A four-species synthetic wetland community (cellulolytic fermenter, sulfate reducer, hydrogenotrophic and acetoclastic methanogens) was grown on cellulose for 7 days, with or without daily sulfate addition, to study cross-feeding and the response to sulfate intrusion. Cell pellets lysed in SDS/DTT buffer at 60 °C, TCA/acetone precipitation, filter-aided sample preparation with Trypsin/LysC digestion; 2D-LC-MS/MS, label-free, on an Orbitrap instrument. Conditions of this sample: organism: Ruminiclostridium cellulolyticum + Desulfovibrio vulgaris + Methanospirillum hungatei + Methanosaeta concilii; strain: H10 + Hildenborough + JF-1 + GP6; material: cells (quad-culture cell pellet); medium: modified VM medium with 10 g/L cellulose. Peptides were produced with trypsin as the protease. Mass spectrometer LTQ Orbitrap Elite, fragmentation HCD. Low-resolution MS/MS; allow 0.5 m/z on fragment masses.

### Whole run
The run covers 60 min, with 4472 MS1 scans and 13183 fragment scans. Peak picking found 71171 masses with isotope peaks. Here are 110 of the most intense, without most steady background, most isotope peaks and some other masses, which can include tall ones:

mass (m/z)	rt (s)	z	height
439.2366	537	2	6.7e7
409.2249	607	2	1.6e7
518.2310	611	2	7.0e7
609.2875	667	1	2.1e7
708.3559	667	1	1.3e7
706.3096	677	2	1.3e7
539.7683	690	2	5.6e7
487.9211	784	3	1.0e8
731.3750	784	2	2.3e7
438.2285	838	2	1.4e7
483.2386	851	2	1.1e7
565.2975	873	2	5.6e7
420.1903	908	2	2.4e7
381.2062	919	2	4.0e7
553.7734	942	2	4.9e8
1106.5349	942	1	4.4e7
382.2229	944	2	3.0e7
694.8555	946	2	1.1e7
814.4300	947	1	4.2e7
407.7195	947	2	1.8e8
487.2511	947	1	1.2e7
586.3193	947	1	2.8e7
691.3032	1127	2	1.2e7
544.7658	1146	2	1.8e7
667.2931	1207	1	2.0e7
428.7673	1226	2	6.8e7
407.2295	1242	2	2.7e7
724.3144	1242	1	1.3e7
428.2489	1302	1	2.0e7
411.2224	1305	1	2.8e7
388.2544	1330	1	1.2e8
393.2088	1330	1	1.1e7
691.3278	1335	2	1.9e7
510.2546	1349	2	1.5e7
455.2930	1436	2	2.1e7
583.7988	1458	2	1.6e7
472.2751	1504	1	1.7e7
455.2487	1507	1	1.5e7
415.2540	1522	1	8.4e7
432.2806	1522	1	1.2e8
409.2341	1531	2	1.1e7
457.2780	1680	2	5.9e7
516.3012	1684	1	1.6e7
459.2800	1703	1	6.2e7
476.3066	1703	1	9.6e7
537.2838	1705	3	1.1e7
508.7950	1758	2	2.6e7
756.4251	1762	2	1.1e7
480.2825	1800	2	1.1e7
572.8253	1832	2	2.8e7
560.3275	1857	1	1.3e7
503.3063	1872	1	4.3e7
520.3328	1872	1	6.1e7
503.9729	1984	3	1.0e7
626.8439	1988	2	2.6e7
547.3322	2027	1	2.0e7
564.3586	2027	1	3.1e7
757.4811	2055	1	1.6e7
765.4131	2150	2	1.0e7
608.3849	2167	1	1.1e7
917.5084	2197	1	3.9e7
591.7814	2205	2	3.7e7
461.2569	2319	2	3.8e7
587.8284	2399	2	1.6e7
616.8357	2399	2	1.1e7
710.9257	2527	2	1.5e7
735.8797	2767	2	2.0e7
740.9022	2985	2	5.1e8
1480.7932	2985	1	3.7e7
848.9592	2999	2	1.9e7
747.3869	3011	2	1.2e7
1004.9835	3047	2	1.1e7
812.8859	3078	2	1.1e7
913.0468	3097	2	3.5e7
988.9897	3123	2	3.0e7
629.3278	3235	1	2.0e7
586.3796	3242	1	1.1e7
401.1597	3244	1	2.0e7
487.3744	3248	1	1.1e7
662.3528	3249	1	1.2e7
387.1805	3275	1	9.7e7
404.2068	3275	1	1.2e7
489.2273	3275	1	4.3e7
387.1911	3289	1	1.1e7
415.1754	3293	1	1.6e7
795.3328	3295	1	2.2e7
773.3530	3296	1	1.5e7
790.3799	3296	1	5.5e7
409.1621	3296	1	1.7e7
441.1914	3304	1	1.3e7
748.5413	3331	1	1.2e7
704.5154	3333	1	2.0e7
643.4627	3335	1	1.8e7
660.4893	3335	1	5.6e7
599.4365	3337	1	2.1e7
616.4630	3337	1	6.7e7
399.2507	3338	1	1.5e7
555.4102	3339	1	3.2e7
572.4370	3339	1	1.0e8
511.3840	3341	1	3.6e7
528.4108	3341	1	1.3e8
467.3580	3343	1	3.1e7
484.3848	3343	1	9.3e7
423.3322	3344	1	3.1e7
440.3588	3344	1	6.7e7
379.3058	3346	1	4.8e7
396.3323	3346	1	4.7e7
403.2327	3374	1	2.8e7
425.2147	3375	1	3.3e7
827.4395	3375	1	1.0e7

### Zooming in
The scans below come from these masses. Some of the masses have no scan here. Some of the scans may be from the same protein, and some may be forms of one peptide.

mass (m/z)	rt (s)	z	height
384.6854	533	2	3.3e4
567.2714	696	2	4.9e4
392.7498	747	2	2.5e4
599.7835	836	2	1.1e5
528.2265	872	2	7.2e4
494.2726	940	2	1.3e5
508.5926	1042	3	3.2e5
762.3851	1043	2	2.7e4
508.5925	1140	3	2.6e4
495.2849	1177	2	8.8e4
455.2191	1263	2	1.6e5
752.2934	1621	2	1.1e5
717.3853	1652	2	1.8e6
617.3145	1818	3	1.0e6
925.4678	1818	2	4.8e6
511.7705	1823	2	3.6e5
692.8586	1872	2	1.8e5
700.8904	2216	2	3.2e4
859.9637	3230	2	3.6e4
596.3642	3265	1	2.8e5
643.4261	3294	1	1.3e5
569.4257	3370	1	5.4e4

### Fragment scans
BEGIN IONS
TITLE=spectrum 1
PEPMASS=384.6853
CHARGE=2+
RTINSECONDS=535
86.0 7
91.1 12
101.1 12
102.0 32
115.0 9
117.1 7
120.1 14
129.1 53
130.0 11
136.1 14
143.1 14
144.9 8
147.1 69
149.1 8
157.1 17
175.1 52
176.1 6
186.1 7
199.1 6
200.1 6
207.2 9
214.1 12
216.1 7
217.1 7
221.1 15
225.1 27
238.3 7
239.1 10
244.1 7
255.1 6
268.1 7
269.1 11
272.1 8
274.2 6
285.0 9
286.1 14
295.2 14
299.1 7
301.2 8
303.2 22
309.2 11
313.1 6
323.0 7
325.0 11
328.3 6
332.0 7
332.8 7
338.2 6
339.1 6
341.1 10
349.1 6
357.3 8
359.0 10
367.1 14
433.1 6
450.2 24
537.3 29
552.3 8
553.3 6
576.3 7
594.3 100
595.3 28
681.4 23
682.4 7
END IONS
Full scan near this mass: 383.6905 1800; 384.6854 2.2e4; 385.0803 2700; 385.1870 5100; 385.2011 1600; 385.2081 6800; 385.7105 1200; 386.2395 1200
Shortlist:
1. SSGSFQR (99%)
Source protein: Heat shock protein, Hsp20 family (DVU_2441, Q729B1, Nitratidesulfovibrio vulgaris)
Explained peaks:
- 120.1: imm. F
- 147.1: a2
- 157.1: b2-H2O
- 175.1: b2 or y1
- 214.1: b3-H2O
- 301.2: b4-H2O
- 303.2: y2
- 450.2: y3
- 537.3: y4
- 594.3: y5
- 595.3: y5 iso1
- 681.4: y6
- 682.4: y6 iso1

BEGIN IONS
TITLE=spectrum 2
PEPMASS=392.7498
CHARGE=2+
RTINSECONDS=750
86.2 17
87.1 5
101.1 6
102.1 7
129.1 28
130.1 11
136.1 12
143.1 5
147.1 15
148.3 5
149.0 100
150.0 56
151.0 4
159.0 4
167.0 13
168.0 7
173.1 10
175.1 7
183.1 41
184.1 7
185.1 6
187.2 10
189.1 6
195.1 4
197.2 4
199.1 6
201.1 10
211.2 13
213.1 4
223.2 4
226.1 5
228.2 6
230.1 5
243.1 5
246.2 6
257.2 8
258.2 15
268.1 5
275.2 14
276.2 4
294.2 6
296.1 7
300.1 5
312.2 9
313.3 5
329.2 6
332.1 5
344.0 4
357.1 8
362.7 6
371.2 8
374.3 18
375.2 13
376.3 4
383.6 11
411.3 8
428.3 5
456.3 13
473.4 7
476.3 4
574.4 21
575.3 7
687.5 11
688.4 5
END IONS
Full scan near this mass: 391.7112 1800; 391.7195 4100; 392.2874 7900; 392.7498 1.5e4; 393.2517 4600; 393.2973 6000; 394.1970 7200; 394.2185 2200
Shortlist:
1. PLTVVQK (99%)
Source protein: Large ribosomal subunit protein uL3 (rplC, B8I7X9)
Explained peaks:
- 86.2: imm. L/I
- 129.1: y1-H2O
- 147.1: y1
- 183.1: a2
- 211.2: b2
- 257.2: y2-H2O
- 258.2: y2-NH3
- 275.2: y2
- 294.2: b3-H2O
- 312.2: b3
- 374.3: y3
- 383.6: prec-H2O^2+
- 411.3: b4
- 456.3: y4-NH3
- 473.4: y4
- 574.4: y5
- 575.3: y5 iso1
- 687.5: y6
- 688.4: y6 iso1

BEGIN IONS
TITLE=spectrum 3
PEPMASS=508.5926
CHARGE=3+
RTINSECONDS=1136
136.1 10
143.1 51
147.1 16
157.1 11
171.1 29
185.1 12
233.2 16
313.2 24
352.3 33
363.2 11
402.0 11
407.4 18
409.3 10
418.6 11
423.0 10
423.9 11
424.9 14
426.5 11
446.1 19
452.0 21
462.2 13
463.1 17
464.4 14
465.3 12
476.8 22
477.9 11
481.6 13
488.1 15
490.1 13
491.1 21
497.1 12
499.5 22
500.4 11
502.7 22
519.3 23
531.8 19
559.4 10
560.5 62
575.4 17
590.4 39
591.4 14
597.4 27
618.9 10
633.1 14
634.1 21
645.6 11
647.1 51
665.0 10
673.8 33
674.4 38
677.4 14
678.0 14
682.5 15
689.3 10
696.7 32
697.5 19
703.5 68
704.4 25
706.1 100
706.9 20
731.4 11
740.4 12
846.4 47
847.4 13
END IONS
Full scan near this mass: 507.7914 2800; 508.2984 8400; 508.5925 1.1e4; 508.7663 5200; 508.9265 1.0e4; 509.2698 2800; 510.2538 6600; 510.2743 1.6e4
Shortlist:
1. IGSM(ox)GSGTNPGRVFK (99%)
Source protein: Large ribosomal subunit protein uL3 (rplC, B8I7X9)
Explained peaks:
- 143.1: a2
- 147.1: y1
- 171.1: b2
- 352.3: y6^2+
- 409.3: y7^2+
- 462.2: b5
- 488.1: b11^2+ or y9^2+
- 502.7: prec-H2O^3+
- 531.8: y10^2+
- 560.5: y11^2+
- 634.1: y12^2+
- 677.4: y13^2+
- 689.3: b14^2+ or b8-H2O
- 703.5: y6
- 704.4: y6 iso1
- 706.1: y14^2+

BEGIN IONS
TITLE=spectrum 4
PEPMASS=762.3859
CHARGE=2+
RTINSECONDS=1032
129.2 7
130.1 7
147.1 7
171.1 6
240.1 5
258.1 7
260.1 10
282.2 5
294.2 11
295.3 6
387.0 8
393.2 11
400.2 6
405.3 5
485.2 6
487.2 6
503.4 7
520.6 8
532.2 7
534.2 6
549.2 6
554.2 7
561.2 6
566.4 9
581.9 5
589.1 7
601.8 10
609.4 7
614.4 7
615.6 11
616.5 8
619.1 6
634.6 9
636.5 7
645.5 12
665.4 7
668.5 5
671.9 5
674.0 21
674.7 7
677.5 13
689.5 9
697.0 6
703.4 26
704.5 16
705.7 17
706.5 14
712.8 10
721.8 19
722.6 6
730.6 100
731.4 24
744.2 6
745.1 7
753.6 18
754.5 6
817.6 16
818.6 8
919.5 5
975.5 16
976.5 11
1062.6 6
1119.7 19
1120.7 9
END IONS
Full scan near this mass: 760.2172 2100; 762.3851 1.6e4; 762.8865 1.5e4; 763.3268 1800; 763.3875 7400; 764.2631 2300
Same neutral mass as scan 3, in a different charge state, but 2 min earlier. Recurring here: scan 3's b2, y1, y6 and y13^2+.
Shortlist:
1. IGSM(ox)GSGTNPGRVFK (99%)
Source protein: Large ribosomal subunit protein uL3 (rplC, B8I7X9)
Explained peaks:
- 129.2: y1-H2O
- 130.1: y1-NH3
- 147.1: y1
- 171.1: b2
- 240.1: b3-H2O
- 258.1: b3
- 294.2: y2
- 387.0: b4-H2O
- 393.2: y3
- 405.3: b4
- 549.2: b6
- 566.4: b12^2+
- 677.5: y13^2+
- 689.5: b8-H2O or b14^2+
- 703.4: y6
- 753.6: prec-H2O^2+
- 817.6: y7
- 818.6: y7 iso1
- 975.5: y9 or b11
- 1062.6: y10
- 1119.7: y11
- 1120.7: y11 iso1

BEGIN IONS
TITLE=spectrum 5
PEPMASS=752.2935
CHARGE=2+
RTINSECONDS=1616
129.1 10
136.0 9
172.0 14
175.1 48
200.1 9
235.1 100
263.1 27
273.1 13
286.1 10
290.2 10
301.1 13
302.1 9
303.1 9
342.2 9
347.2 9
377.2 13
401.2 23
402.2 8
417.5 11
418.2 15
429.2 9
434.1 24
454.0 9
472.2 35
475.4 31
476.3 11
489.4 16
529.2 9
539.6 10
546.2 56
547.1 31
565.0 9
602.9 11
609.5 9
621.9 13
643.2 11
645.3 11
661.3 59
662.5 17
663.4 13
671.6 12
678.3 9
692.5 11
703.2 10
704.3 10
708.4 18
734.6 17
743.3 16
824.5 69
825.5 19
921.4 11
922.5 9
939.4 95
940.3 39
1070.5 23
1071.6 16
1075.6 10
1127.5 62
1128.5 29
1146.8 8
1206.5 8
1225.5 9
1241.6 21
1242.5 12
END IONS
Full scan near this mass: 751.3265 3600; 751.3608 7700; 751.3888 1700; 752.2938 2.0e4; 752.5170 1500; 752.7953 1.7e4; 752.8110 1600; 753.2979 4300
Shortlist:
1. DFNGMDYDAGQDR (99%)
Source protein: Extracellular solute-binding protein family 1 (Ccel_1025, B8I9C7)
Explained peaks:
- 136.0: imm. Y
- 175.1: y1
- 235.1: a2
- 263.1: b2
- 273.1: y2-NH3
- 290.2: y2
- 377.2: b3
- 401.2: y3-NH3
- 402.2: y3-NH3 iso1
- 418.2: y3
- 434.1: b4
- 475.4: y4
- 476.3: y4 iso1
- 529.2: y5-NH3
- 546.2: y5
- 661.3: y6
- 662.5: y6 iso1
- 743.3: prec-H2O^2+
- 824.5: y7
- 825.5: y7 iso1
- 921.4: y8-H2O
- 939.4: y8
- 940.3: y8 iso1
- 1070.5: y9
- 1071.6: y9 iso1
- 1127.5: y10
- 1128.5: y10 iso1
- 1241.6: y11
- 1242.5: y11 iso1

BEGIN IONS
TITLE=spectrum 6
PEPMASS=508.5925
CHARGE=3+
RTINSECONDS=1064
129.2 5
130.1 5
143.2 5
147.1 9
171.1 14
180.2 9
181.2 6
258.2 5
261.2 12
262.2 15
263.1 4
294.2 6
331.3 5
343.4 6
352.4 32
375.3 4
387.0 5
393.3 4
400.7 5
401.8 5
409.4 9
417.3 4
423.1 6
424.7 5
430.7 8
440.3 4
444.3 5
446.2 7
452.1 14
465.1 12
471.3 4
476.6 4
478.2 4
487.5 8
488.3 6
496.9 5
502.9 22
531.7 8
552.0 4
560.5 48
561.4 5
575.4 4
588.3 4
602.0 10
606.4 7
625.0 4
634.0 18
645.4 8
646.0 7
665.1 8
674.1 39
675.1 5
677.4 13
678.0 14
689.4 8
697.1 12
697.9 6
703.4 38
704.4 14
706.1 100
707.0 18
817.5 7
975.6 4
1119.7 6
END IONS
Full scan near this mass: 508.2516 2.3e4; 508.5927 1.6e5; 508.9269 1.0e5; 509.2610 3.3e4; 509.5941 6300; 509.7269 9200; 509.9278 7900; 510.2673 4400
Same precursor as scan 3. Shared peaks include scan 3's y6, y6^2+, y7^2+, y10^2+, y11^2+, y12^2+, y13^2+ and y14^2+.
Shortlist:
1. IGSM(ox)GSGTNPGRVFK (99%)
Source protein: Large ribosomal subunit protein uL3 (rplC, B8I7X9)
Explained peaks:
- 143.2: a2
- 147.1: y1
- 171.1: b2
- 258.2: b3
- 294.2: y2
- 352.4: y6^2+
- 375.3: y3-H2O
- 393.3: y3
- 409.4: y7^2+
- 452.1: y13^3+
- 502.9: prec-H2O^3+
- 531.7: y10^2+
- 560.5: y11^2+
- 606.4: y5
- 634.0: y12^2+
- 677.4: y13^2+
- 697.1: y14-H2O^2+
- 703.4: y6
- 704.4: y6 iso1
- 706.1: y14^2+
- 817.5: y7
- 1119.7: y11

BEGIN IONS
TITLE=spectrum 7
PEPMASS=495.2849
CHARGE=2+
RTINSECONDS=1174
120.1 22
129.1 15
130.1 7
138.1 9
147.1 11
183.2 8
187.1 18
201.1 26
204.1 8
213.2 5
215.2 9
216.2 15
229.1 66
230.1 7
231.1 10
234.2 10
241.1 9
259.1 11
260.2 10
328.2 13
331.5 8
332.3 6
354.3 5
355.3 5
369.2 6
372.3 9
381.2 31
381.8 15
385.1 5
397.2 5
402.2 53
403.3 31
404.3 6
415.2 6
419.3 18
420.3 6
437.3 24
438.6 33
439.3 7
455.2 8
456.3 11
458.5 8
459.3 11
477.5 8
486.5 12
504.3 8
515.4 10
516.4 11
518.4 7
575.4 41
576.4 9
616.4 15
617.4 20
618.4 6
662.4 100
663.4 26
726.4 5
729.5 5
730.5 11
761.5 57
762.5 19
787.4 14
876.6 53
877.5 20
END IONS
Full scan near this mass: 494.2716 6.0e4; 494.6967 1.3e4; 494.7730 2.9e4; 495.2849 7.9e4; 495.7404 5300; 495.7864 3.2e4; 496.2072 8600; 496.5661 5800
Shortlist:
1. IDVSGVSKGK (99%)
Source protein: Large ribosomal subunit protein uL3 (rplC, B8I7X9)
Explained peaks:
- 129.1: y1-H2O
- 147.1: y1
- 187.1: y2-NH3
- 201.1: a2
- 204.1: y2
- 229.1: b2
- 328.2: b3
- 332.3: y3
- 381.2: y8^2+
- 397.2: b4-H2O
- 402.2: y4-NH3
- 415.2: b4
- 419.3: y4
- 420.3: y4 iso1
- 438.6: y9^2+
- 455.2: b5-NH3
- 486.5: prec-H2O^2+
- 518.4: y5
- 575.4: y6
- 576.4: y6 iso1
- 662.4: y7
- 663.4: y7 iso1
- 761.5: y8
- 762.5: y8 iso1
- 876.6: y9
- 877.5: y9 iso1

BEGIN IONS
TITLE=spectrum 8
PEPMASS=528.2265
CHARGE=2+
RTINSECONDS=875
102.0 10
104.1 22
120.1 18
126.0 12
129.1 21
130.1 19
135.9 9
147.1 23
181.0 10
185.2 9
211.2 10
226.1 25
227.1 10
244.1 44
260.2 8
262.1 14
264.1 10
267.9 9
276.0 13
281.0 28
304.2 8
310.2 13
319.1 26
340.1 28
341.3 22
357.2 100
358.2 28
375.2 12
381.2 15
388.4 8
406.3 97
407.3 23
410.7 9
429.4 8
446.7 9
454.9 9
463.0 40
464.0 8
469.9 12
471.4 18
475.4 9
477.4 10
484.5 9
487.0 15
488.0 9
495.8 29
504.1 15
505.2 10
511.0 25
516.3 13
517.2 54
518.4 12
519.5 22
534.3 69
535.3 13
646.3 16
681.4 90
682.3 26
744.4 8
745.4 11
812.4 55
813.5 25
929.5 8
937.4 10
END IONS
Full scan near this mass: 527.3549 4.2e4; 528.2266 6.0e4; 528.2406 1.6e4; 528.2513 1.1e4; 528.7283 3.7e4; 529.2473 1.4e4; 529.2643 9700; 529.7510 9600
Shortlist:
1. ENMFQSGDK (99%)
Source protein: Large ribosomal subunit protein uL3 (rplC, B8I7X9)
Explained peaks:
- 102.0: a1
- 104.1: imm. M
- 120.1: imm. F
- 129.1: y1-H2O
- 147.1: y1
- 226.1: b2-H2O
- 244.1: b2
- 262.1: y2
- 267.9: y5^2+
- 319.1: y3
- 357.2: b3-H2O
- 375.2: b3
- 406.3: y4
- 407.3: y4 iso1
- 516.3: y5-H2O
- 519.5: prec-H2O^2+
- 534.3: y5
- 535.3: y5 iso1
- 681.4: y6
- 682.3: y6 iso1
- 812.4: y7
- 813.5: y7 iso1

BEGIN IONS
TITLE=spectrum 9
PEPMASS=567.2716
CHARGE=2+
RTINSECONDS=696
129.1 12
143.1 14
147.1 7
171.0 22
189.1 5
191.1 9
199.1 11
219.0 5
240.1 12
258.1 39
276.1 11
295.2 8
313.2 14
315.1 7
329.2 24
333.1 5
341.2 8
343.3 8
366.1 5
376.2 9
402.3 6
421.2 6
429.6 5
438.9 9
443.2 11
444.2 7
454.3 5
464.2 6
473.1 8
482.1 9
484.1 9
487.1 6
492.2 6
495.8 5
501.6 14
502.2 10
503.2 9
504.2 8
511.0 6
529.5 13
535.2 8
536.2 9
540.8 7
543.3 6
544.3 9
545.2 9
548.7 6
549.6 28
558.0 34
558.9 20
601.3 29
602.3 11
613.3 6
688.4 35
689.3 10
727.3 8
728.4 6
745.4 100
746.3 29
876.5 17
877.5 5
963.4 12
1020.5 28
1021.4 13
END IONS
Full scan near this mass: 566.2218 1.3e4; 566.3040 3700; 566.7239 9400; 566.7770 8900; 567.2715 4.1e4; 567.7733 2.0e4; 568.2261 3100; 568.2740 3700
Relative to scan 6, the neutral mass is about 390.23 Da lighter. Recurring here: that scan's b2 and b3. Moved by the same mass, divided by the ion's charge: that scan's y12^2+ to 438.9 (y9^2+ here), y14^2+ to 511.0 (y11^2+ here).
Shortlist:
1. IGSMGSGTNPGR (99%)
Source protein: Large ribosomal subunit protein uL3 (rplC, B8I7X9)
Explained peaks:
- 143.1: a2
- 171.0: b2
- 240.1: b3-H2O
- 258.1: b3
- 329.2: y3
- 438.9: y9^2+
- 443.2: y4
- 511.0: y11^2+
- 544.3: y5
- 558.0: prec-H2O^2+
- 601.3: y6
- 602.3: y6 iso1
- 688.4: y7
- 689.3: y7 iso1
- 727.3: y8-H2O
- 745.4: y8
- 746.3: y8 iso1
- 876.5: y9
- 877.5: y9 iso1
- 963.4: y10
- 1020.5: y11
- 1021.4: y11 iso1

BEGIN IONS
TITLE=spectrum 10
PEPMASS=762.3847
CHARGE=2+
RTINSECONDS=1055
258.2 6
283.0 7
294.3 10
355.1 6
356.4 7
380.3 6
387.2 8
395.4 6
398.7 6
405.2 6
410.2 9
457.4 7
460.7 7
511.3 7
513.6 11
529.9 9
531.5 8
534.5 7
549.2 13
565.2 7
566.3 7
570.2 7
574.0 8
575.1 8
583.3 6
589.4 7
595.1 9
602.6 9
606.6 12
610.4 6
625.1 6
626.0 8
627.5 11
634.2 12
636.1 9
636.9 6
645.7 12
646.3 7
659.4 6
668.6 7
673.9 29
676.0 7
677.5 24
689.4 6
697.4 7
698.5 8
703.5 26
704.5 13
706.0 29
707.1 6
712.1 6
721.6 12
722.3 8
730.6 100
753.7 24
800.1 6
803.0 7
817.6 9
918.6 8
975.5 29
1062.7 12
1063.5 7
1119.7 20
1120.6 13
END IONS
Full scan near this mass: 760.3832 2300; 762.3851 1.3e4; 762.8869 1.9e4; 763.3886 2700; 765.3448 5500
Same neutral mass as scan 6, in a different charge state and at about the same time. Recurring here: scan 6's b3, y2, y5, y6, y7, y11, y13^2+ and y14^2+.
Shortlist:
1. IGSM(ox)GSGTNPGRVFK (99%)
Source protein: Large ribosomal subunit protein uL3 (rplC, B8I7X9)
Explained peaks:
- 258.2: b3
- 294.3: y2
- 387.2: b4-H2O
- 405.2: b4
- 549.2: b6
- 589.4: y5-NH3
- 606.6: y5
- 677.5: y13^2+
- 689.4: b8-H2O
- 703.5: y6
- 704.5: y6 iso1
- 706.0: y14^2+
- 753.7: prec-H2O^2+
- 817.6: y7
- 918.6: y8
- 975.5: b11 or y9
- 1062.7: y10
- 1063.5: y10 iso1
- 1119.7: y11
- 1120.6: y11 iso1

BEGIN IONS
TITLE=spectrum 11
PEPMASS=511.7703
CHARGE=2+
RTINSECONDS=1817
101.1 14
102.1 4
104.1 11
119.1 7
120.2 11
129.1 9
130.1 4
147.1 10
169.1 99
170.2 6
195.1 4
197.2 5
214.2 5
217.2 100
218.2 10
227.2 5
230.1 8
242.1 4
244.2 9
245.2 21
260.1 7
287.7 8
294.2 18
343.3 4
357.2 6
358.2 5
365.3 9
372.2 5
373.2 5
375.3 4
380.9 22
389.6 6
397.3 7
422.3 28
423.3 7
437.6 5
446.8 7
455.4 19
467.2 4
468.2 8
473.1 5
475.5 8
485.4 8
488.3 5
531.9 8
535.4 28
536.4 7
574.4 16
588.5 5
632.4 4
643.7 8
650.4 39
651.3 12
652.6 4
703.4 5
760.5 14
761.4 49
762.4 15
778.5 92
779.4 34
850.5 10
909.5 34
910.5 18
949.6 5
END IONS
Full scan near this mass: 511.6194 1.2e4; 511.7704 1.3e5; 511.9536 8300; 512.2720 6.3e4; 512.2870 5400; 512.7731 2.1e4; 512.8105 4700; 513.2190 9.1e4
Shortlist:
1. LMQDIGAFK (99%)
Source protein: Phenylalanine--tRNA ligase beta subunit (pheT, B8I1X1)
Explained peaks:
- 104.1: imm. M
- 120.2: imm. F
- 129.1: y1-H2O
- 147.1: y1
- 217.2: a2
- 227.2: b2-H2O
- 245.2: b2
- 294.2: y2
- 365.3: y3
- 373.2: b3
- 380.9: y7-H2O^2+
- 422.3: y4
- 423.3: y4 iso1
- 455.4: y8^2+
- 488.3: b4
- 535.4: y5
- 536.4: y5 iso1
- 632.4: y6-H2O
- 650.4: y6
- 651.3: y6 iso1
- 760.5: y7-H2O
- 761.4: y7-NH3
- 762.4: y7-NH3 iso1
- 778.5: y7
- 779.4: y7 iso1
- 909.5: y8
- 910.5: y8 iso1

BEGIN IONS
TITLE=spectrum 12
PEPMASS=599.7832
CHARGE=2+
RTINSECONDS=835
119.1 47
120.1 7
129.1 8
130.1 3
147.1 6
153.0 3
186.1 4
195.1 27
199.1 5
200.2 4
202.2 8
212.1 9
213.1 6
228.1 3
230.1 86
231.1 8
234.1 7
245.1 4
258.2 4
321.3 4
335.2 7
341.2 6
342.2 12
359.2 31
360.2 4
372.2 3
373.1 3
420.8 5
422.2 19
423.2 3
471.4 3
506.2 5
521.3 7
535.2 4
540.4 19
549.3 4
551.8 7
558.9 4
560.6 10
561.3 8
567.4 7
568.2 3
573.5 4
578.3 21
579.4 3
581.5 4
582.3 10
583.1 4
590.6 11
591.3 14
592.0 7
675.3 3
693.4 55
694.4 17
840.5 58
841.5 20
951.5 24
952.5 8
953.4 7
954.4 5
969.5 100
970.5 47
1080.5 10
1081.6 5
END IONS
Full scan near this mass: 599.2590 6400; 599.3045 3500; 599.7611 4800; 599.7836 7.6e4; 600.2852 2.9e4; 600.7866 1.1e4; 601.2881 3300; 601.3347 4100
Shortlist:
1. TQEFDGVSTSK (99%)
Source protein: S-layer domain protein (Ccel_2393, B8I5J0)
Explained peaks:
- 129.1: y1-H2O
- 147.1: y1
- 202.2: a2
- 212.1: b2-H2O
- 230.1: b2
- 234.1: y2
- 335.2: y3
- 341.2: b3-H2O
- 342.2: b3-NH3
- 359.2: b3
- 360.2: b3 iso1
- 420.8: y8^2+
- 422.2: y4
- 423.2: y4 iso1
- 506.2: b4
- 521.3: y5
- 540.4: y10-H2O^2+
- 549.3: y10^2+
- 561.3: y6-NH3
- 578.3: y6
- 579.4: y6 iso1
- 590.6: prec-H2O^2+
- 675.3: y7-H2O
- 693.4: y7
- 694.4: y7 iso1
- 840.5: y8
- 841.5: y8 iso1
- 951.5: y9-H2O
- 969.5: y9
- 970.5: y9 iso1
- 1080.5: y10-NH3
- 1081.6: y10-NH3 iso1

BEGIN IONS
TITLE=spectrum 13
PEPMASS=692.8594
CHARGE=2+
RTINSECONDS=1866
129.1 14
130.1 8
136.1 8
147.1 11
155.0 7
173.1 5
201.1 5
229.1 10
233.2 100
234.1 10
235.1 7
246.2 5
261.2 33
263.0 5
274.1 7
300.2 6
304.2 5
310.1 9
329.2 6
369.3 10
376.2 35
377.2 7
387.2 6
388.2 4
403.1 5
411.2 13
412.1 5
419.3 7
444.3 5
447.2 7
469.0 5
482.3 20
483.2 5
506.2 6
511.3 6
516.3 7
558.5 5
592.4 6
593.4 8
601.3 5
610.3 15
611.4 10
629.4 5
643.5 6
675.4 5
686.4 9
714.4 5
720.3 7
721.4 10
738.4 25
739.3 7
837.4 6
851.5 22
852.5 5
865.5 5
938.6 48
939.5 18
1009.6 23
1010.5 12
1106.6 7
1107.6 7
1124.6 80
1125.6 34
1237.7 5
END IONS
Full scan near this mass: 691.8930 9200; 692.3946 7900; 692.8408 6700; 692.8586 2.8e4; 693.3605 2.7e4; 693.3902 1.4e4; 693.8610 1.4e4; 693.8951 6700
Shortlist:
1. FLDASIQQATYK (99%)
Source protein: Extracellular solute-binding protein family 1 (Ccel_1025, B8I9C7)
Explained peaks:
- 129.1: y1-H2O
- 136.1: imm. Y
- 147.1: y1
- 233.2: a2
- 261.2: b2
- 310.1: y2
- 376.2: b3
- 377.2: b3 iso1
- 411.2: y3
- 412.1: y3 iso1
- 419.3: a4
- 447.2: b4
- 482.3: y4
- 483.2: y4 iso1
- 506.2: a5
- 516.3: b5-H2O
- 592.4: y5-H2O
- 593.4: y5-NH3
- 610.3: y5
- 629.4: b6-H2O
- 720.3: y6-H2O
- 721.4: y6-NH3
- 738.4: y6
- 739.3: y6 iso1
- 851.5: y7
- 852.5: y7 iso1
- 938.6: y8
- 939.5: y8 iso1
- 1009.6: y9
- 1010.5: y9 iso1
- 1106.6: y10-H2O
- 1107.6: y10-NH3
- 1124.6: y10
- 1125.6: y10 iso1
- 1237.7: y11

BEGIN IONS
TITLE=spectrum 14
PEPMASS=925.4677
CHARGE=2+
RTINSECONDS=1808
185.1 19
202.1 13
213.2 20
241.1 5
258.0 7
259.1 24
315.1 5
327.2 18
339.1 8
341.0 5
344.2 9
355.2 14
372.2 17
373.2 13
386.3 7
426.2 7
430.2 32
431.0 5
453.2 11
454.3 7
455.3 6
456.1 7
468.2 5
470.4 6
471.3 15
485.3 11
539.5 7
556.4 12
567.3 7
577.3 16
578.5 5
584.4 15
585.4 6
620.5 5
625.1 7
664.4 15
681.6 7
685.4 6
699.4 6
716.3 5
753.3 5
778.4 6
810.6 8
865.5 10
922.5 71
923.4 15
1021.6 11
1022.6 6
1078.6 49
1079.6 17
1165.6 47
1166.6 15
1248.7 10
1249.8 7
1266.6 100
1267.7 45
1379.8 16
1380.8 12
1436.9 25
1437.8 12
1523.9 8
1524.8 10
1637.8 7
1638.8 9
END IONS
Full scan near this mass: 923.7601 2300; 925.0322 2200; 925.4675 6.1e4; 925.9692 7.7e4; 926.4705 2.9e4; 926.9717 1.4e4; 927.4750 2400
Shortlist:
1. LVNSGITSGVGSNSFGPEK (99%)
Source protein: S-layer domain protein (Ccel_2393, B8I5J0)
Explained peaks:
- 185.1: a2
- 213.2: b2
- 259.1: y2-NH3
- 327.2: b3
- 355.2: y3-H2O
- 386.3: a4
- 430.2: y4
- 431.0: y4 iso1
- 453.2: b5-H2O
- 471.3: b5
- 556.4: a6
- 567.3: b6-NH3
- 577.3: y5
- 578.5: y5 iso1
- 584.4: b6
- 585.4: b6 iso1
- 664.4: y6
- 681.6: y14-H2O^2+
- 685.4: b7
- 778.4: y7
- 810.6: y17-H2O^2+
- 865.5: y8
- 922.5: y9
- 923.4: y9 iso1
- 1021.6: y10
- 1022.6: y10 iso1
- 1078.6: y11
- 1079.6: y11 iso1
- 1165.6: y12
- 1166.6: y12 iso1
- 1248.7: y13-H2O
- 1249.8: y13-H2O iso1
- 1266.6: y13
- 1267.7: y13 iso1
- 1379.8: y14
- 1380.8: y14 iso1
- 1436.9: y15
- 1437.8: y15 iso1
- 1523.9: y16
- 1524.8: y16 iso1
- 1637.8: y17
- 1638.8: y17 iso1

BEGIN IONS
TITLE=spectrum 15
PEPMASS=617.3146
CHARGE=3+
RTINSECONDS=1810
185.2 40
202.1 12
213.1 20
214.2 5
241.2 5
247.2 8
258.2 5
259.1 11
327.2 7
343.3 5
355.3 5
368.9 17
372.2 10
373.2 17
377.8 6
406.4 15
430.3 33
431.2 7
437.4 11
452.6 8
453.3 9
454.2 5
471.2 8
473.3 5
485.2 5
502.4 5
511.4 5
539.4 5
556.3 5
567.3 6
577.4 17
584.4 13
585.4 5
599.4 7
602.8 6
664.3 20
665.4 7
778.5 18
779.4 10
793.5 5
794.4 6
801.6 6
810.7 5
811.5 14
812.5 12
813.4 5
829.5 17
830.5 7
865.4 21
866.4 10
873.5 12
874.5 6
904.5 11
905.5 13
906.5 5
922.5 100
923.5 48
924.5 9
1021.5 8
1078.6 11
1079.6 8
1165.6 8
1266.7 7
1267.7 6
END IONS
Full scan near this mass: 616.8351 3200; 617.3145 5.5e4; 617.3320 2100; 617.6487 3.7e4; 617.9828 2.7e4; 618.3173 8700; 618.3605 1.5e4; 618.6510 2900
The same neutral mass as scan 14, at another charge and at about the same time. Recurring here: scan 14's y6, y7, y8, y9, y10, y11, y12 and y13.
Shortlist:
1. LVNSGITSGVGSNSFGPEK (99%)
Source protein: S-layer domain protein (Ccel_2393, B8I5J0)
Explained peaks:
- 185.2: a2
- 213.1: b2
- 258.2: y2-H2O
- 259.1: y2-NH3
- 327.2: b3
- 355.3: y3-H2O
- 373.2: y3
- 406.4: b9-H2O^2+
- 430.3: y4
- 431.2: y4 iso1
- 471.2: b5
- 511.4: y10^2+
- 556.3: a6
- 567.3: b6-NH3
- 577.4: y5
- 584.4: b6
- 585.4: b6 iso1
- 664.3: y6
- 665.4: y6 iso1
- 778.5: y7
- 779.4: y7 iso1
- 811.5: b9-H2O
- 829.5: b9
- 830.5: b9 iso1
- 865.4: y8
- 866.4: y8 iso1
- 905.5: y9-NH3
- 906.5: y9-NH3 iso1
- 922.5: y9
- 923.5: y9 iso1
- 1021.5: y10
- 1078.6: y11
- 1079.6: y11 iso1
- 1165.6: y12
- 1266.7: y13
- 1267.7: y13 iso1

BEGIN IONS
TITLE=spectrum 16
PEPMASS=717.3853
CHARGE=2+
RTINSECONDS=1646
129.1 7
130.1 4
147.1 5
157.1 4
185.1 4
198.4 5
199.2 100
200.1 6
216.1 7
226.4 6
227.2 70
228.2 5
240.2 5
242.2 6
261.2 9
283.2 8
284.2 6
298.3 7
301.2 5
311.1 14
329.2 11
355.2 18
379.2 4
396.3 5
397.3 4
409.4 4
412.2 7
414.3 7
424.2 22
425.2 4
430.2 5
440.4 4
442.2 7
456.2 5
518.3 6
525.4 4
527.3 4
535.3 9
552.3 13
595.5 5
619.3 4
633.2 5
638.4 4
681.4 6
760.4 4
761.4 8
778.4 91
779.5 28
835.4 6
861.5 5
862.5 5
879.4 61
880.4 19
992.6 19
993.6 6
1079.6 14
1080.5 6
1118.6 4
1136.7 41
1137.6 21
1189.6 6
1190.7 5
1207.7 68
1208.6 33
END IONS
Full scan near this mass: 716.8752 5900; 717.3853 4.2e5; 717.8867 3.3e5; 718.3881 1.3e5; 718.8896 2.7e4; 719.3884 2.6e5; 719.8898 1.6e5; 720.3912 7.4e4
Shortlist:
1. LLAGSITPEQYNK (99%)
Source protein: Extracellular solute-binding protein family 1 (Ccel_1025, B8I9C7)
Explained peaks:
- 129.1: y1-H2O
- 147.1: y1
- 199.2: a2
- 227.2: b2
- 261.2: y2
- 298.3: b3
- 355.2: b4
- 414.3: a5
- 424.2: y3 or b5-H2O
- 442.2: b5
- 535.3: y4-NH3
- 552.3: y4
- 638.4: b7-H2O
- 681.4: y5
- 760.4: y6-H2O
- 761.4: y6-NH3
- 778.4: y6
- 779.5: y6 iso1
- 861.5: y7-H2O
- 862.5: y7-NH3
- 879.4: y7
- 880.4: y7 iso1
- 992.6: y8 or b10-H2O
- 1079.6: y9
- 1080.5: y9 iso1
- 1118.6: y10-H2O
- 1136.7: y10
- 1137.6: y10 iso1
- 1189.6: y11-H2O
- 1190.7: y11-H2O iso1
- 1207.7: y11
- 1208.6: y11 iso1

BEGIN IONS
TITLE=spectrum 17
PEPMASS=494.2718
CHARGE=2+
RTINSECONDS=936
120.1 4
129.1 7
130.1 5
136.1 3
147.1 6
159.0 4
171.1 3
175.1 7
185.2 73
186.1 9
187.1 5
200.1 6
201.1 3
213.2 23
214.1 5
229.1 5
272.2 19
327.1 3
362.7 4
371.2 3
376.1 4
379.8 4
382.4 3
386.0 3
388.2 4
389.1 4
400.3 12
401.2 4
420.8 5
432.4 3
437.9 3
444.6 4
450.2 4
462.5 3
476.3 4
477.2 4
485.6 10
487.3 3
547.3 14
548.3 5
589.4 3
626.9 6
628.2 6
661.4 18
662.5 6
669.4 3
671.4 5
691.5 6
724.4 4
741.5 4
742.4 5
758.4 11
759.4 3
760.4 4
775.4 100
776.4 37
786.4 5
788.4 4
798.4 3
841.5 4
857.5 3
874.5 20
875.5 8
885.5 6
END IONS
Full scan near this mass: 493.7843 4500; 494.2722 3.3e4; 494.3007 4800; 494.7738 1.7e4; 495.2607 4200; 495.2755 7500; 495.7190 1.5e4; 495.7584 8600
Shortlist:
1. IVNNFQPR (99%)
Source protein: S-layer domain protein (Ccel_2393, B8I5J0)
Explained peaks:
- 120.1: imm. F
- 175.1: y1
- 185.2: a2
- 213.2: b2
- 272.2: y2
- 400.3: y3
- 401.2: y3 iso1
- 485.6: prec-H2O^2+
- 547.3: y4
- 548.3: y4 iso1
- 661.4: y5
- 662.5: y5 iso1
- 758.4: y6-NH3
- 759.4: y6-NH3 iso1
- 775.4: y6
- 776.4: y6 iso1
- 857.5: y7-NH3
- 874.5: y7
- 875.5: y7 iso1

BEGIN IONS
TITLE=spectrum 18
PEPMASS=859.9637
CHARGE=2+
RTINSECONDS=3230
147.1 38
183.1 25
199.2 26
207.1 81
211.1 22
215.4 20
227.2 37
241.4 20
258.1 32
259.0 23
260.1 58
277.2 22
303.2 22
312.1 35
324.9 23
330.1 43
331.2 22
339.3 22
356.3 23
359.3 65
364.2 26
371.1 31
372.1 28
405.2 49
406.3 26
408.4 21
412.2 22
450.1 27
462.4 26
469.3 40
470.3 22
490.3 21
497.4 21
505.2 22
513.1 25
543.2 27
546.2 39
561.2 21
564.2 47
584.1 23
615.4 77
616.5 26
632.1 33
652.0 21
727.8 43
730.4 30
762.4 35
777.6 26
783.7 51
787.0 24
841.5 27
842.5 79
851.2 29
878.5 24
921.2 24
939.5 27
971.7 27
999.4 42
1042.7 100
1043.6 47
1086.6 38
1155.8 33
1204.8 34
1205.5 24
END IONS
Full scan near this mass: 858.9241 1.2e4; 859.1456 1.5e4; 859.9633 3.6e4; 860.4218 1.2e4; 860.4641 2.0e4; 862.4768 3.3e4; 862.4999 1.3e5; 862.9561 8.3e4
Shortlist:
1. SFEEAIAELEQIVLK (99%)
Source protein: Exodeoxyribonuclease 7 small subunit (xseB, B8I3A8)
Explained peaks:
- 147.1: y1
- 207.1: a2
- 260.1: y2
- 359.3: y3
- 364.2: b3
- 546.2: b5-H2O
- 564.2: b5
- 842.5: y7
- 851.2: prec-H2O^2+
- 1042.7: y9
- 1043.6: y9 iso1
- 1155.8: y10

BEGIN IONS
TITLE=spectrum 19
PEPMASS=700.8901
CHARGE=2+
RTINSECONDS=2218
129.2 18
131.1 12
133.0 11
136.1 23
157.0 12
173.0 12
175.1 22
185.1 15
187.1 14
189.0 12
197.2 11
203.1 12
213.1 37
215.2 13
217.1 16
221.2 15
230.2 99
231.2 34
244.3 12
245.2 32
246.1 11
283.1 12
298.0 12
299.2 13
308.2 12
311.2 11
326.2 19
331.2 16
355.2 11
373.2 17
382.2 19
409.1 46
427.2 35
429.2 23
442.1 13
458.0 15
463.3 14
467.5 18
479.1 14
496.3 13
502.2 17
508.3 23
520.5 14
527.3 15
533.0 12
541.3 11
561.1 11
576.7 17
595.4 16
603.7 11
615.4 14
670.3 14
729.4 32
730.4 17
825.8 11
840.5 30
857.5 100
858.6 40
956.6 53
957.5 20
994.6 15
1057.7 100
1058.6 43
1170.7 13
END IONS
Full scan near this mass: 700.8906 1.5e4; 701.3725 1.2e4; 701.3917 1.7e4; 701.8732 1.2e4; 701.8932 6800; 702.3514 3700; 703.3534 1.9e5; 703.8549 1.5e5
Shortlist:
1. ETITVQNLEVVR (99%)
Source protein: Large ribosomal subunit protein uL3 (rplC, B8I7X9)
Explained peaks:
- 157.0: y1-H2O
- 175.1: y1
- 203.1: a2
- 213.1: b2-H2O
- 326.2: b3-H2O
- 373.2: y3
- 427.2: b4-H2O
- 429.2: y7^2+
- 502.2: y4
- 615.4: y5
- 729.4: y6
- 730.4: y6 iso1
- 857.5: y7
- 858.6: y7 iso1
- 956.6: y8
- 957.5: y8 iso1
- 1057.7: y9
- 1058.6: y9 iso1
- 1170.7: y10

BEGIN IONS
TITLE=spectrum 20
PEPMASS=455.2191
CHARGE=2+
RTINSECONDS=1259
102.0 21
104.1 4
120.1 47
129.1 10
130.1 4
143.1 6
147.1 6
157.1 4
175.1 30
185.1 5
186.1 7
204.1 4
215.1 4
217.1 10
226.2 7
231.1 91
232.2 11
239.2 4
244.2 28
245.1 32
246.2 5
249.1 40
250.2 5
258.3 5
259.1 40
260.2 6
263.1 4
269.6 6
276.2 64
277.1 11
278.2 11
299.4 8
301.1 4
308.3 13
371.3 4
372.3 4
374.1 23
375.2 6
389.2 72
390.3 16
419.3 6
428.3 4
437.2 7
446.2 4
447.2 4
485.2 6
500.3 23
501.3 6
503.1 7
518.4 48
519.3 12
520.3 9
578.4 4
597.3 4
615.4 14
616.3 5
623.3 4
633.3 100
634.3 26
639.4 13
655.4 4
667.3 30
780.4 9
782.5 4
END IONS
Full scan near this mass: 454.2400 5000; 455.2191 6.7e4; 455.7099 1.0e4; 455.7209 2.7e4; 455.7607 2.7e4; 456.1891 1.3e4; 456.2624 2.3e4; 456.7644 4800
Shortlist:
1. EFDELTR (99%)
Source protein: DUF2935 domain-containing protein (Ccel_0319, B8I5N9)
Explained peaks:
- 102.0: a1
- 120.1: imm. F
- 157.1: y1-H2O
- 175.1: y1
- 249.1: a2
- 259.1: b2-H2O
- 276.2: y2
- 277.1: b2
- 308.3: y5-H2O^2+
- 371.3: y3-H2O
- 372.3: y3-NH3
- 374.1: b3-H2O
- 375.2: b3-H2O iso1
- 389.2: y3
- 390.3: y3 iso1
- 446.2: prec-H2O^2+
- 500.3: y4-H2O
- 503.1: b4-H2O
- 518.4: y4
- 519.3: y4 iso1
- 615.4: y5-H2O
- 633.3: y5
- 780.4: y6

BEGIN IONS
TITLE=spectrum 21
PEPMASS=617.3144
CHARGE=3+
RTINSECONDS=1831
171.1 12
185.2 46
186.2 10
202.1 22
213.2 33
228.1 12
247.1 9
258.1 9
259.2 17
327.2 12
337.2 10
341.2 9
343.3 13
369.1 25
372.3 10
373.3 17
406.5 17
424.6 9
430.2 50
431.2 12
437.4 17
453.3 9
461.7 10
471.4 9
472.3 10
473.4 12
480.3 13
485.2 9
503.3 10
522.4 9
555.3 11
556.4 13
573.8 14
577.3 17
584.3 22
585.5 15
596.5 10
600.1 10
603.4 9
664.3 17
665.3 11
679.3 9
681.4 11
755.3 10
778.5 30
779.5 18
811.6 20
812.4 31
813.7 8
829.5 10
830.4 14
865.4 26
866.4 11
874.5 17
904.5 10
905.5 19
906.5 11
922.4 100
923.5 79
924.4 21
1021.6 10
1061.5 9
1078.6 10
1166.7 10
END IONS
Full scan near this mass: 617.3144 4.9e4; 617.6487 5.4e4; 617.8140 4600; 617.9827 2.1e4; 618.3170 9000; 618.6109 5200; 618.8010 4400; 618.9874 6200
The same neutral mass as scan 14, in a different charge state and at about the same time. Recurring here: scan 14's y4, y5, y6, y7, y8, y9, y10 and y11.
Shortlist:
1. LVNSGITSGVGSNSFGPEK (99%)
Source protein: S-layer domain protein (Ccel_2393, B8I5J0)
Explained peaks:
- 185.2: a2
- 213.2: b2
- 258.1: y2-H2O
- 259.2: y2-NH3
- 327.2: b3
- 373.3: y3
- 430.2: y4
- 431.2: y4 iso1
- 461.7: y9^2+
- 471.4: b5
- 577.3: y5
- 584.3: b6
- 664.3: y6
- 778.5: y7
- 779.5: y7 iso1
- 829.5: b9
- 865.4: y8
- 866.4: y8 iso1
- 922.4: y9
- 1021.6: y10
- 1061.5: y11-NH3
- 1078.6: y11

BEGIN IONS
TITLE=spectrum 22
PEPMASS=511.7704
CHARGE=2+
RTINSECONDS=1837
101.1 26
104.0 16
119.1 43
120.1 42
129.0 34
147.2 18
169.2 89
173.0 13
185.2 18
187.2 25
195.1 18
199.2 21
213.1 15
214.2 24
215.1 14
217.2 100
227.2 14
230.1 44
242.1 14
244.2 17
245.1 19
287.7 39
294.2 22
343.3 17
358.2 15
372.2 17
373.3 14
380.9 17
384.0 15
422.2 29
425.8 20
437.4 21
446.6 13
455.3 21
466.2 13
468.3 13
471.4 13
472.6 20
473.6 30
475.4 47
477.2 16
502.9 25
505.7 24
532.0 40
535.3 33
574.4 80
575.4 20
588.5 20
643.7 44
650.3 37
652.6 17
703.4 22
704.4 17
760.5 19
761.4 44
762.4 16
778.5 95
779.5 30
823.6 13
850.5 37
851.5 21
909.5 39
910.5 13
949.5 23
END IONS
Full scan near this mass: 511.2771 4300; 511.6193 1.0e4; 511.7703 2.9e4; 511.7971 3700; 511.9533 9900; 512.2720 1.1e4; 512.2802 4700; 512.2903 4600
The same precursor as scan 11 and at about the same time. Recurring here: that scan's y1, y2, y4, y5, y6, y7, y8 and y8^2+.
Shortlist:
1. LMQDIGAFK (99%)
Source protein: Phenylalanine--tRNA ligase beta subunit (pheT, B8I1X1)
Explained peaks:
- 104.0: imm. M
- 120.1: imm. F
- 129.0: y1-H2O
- 147.2: y1
- 217.2: a2
- 227.2: b2-H2O
- 245.1: b2
- 294.2: y2
- 422.2: y4
- 455.3: y8^2+
- 502.9: prec-H2O^2+
- 535.3: y5
- 650.3: y6
- 778.5: y7
- 779.5: y7 iso1
- 909.5: y8
- 910.5: y8 iso1

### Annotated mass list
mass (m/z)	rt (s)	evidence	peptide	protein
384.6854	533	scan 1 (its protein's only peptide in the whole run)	SSGSFQR	Heat shock protein, Hsp20 family (Q729B1) (rests on one peptide)
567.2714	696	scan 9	IGSMGSGTNPGR	rplC
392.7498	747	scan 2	PLTVVQK	rplC
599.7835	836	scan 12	TQEFDGVSTSK	S-layer domain protein (B8I5J0)
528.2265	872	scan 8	ENMFQSGDK	rplC
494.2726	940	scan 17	IVNNFQPR	S-layer domain protein (B8I5J0)
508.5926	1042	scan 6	IGSM(ox)GSGTNPGRVFK	rplC
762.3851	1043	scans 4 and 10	IGSM(ox)GSGTNPGRVFK	rplC
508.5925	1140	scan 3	IGSM(ox)GSGTNPGRVFK	rplC
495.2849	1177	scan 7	IDVSGVSKGK	rplC
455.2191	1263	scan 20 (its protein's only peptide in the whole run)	EFDELTR	DUF2935 domain-containing protein (B8I5N9) (rests on one peptide)
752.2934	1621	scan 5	DFNGMDYDAGQDR	Extracellular solute-binding protein family 1 (B8I9C7)
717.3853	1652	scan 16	LLAGSITPEQYNK	Extracellular solute-binding protein family 1 (B8I9C7)
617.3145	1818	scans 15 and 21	LVNSGITSGVGSNSFGPEK	S-layer domain protein (B8I5J0)
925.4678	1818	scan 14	LVNSGITSGVGSNSFGPEK	S-layer domain protein (B8I5J0)
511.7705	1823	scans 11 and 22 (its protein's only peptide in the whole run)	LMQDIGAFK	pheT (rests on one peptide)
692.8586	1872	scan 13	FLDASIQQATYK	Extracellular solute-binding protein family 1 (B8I9C7)
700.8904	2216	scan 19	ETITVQNLEVVR	rplC
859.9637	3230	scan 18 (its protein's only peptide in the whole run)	SFEEAIAELEQIVLK	xseB (rests on one peptide)
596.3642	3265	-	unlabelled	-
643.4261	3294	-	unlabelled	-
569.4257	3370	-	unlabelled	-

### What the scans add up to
- Scans 2, 3, 4, 6, 7, 8, 9, 10 and 19: 6 peptides of Large ribosomal subunit protein uL3 (rplC, B8I7X9). These scans cover residues 32-38, 100-118, 144-158 and 169-180 of its 212 residues.
- Scans 5, 13 and 16: 3 peptides of Extracellular solute-binding protein family 1 (Ccel_1025, B8I9C7). These scans cover residues 145-156, 269-281 and 423-435 of its 444 residues.
- Scans 12, 14, 15, 17 and 21: 3 peptides of S-layer domain protein (Ccel_2393, B8I5J0). These scans cover residues 48-66, 455-462 and 475-485 of its 522 residues.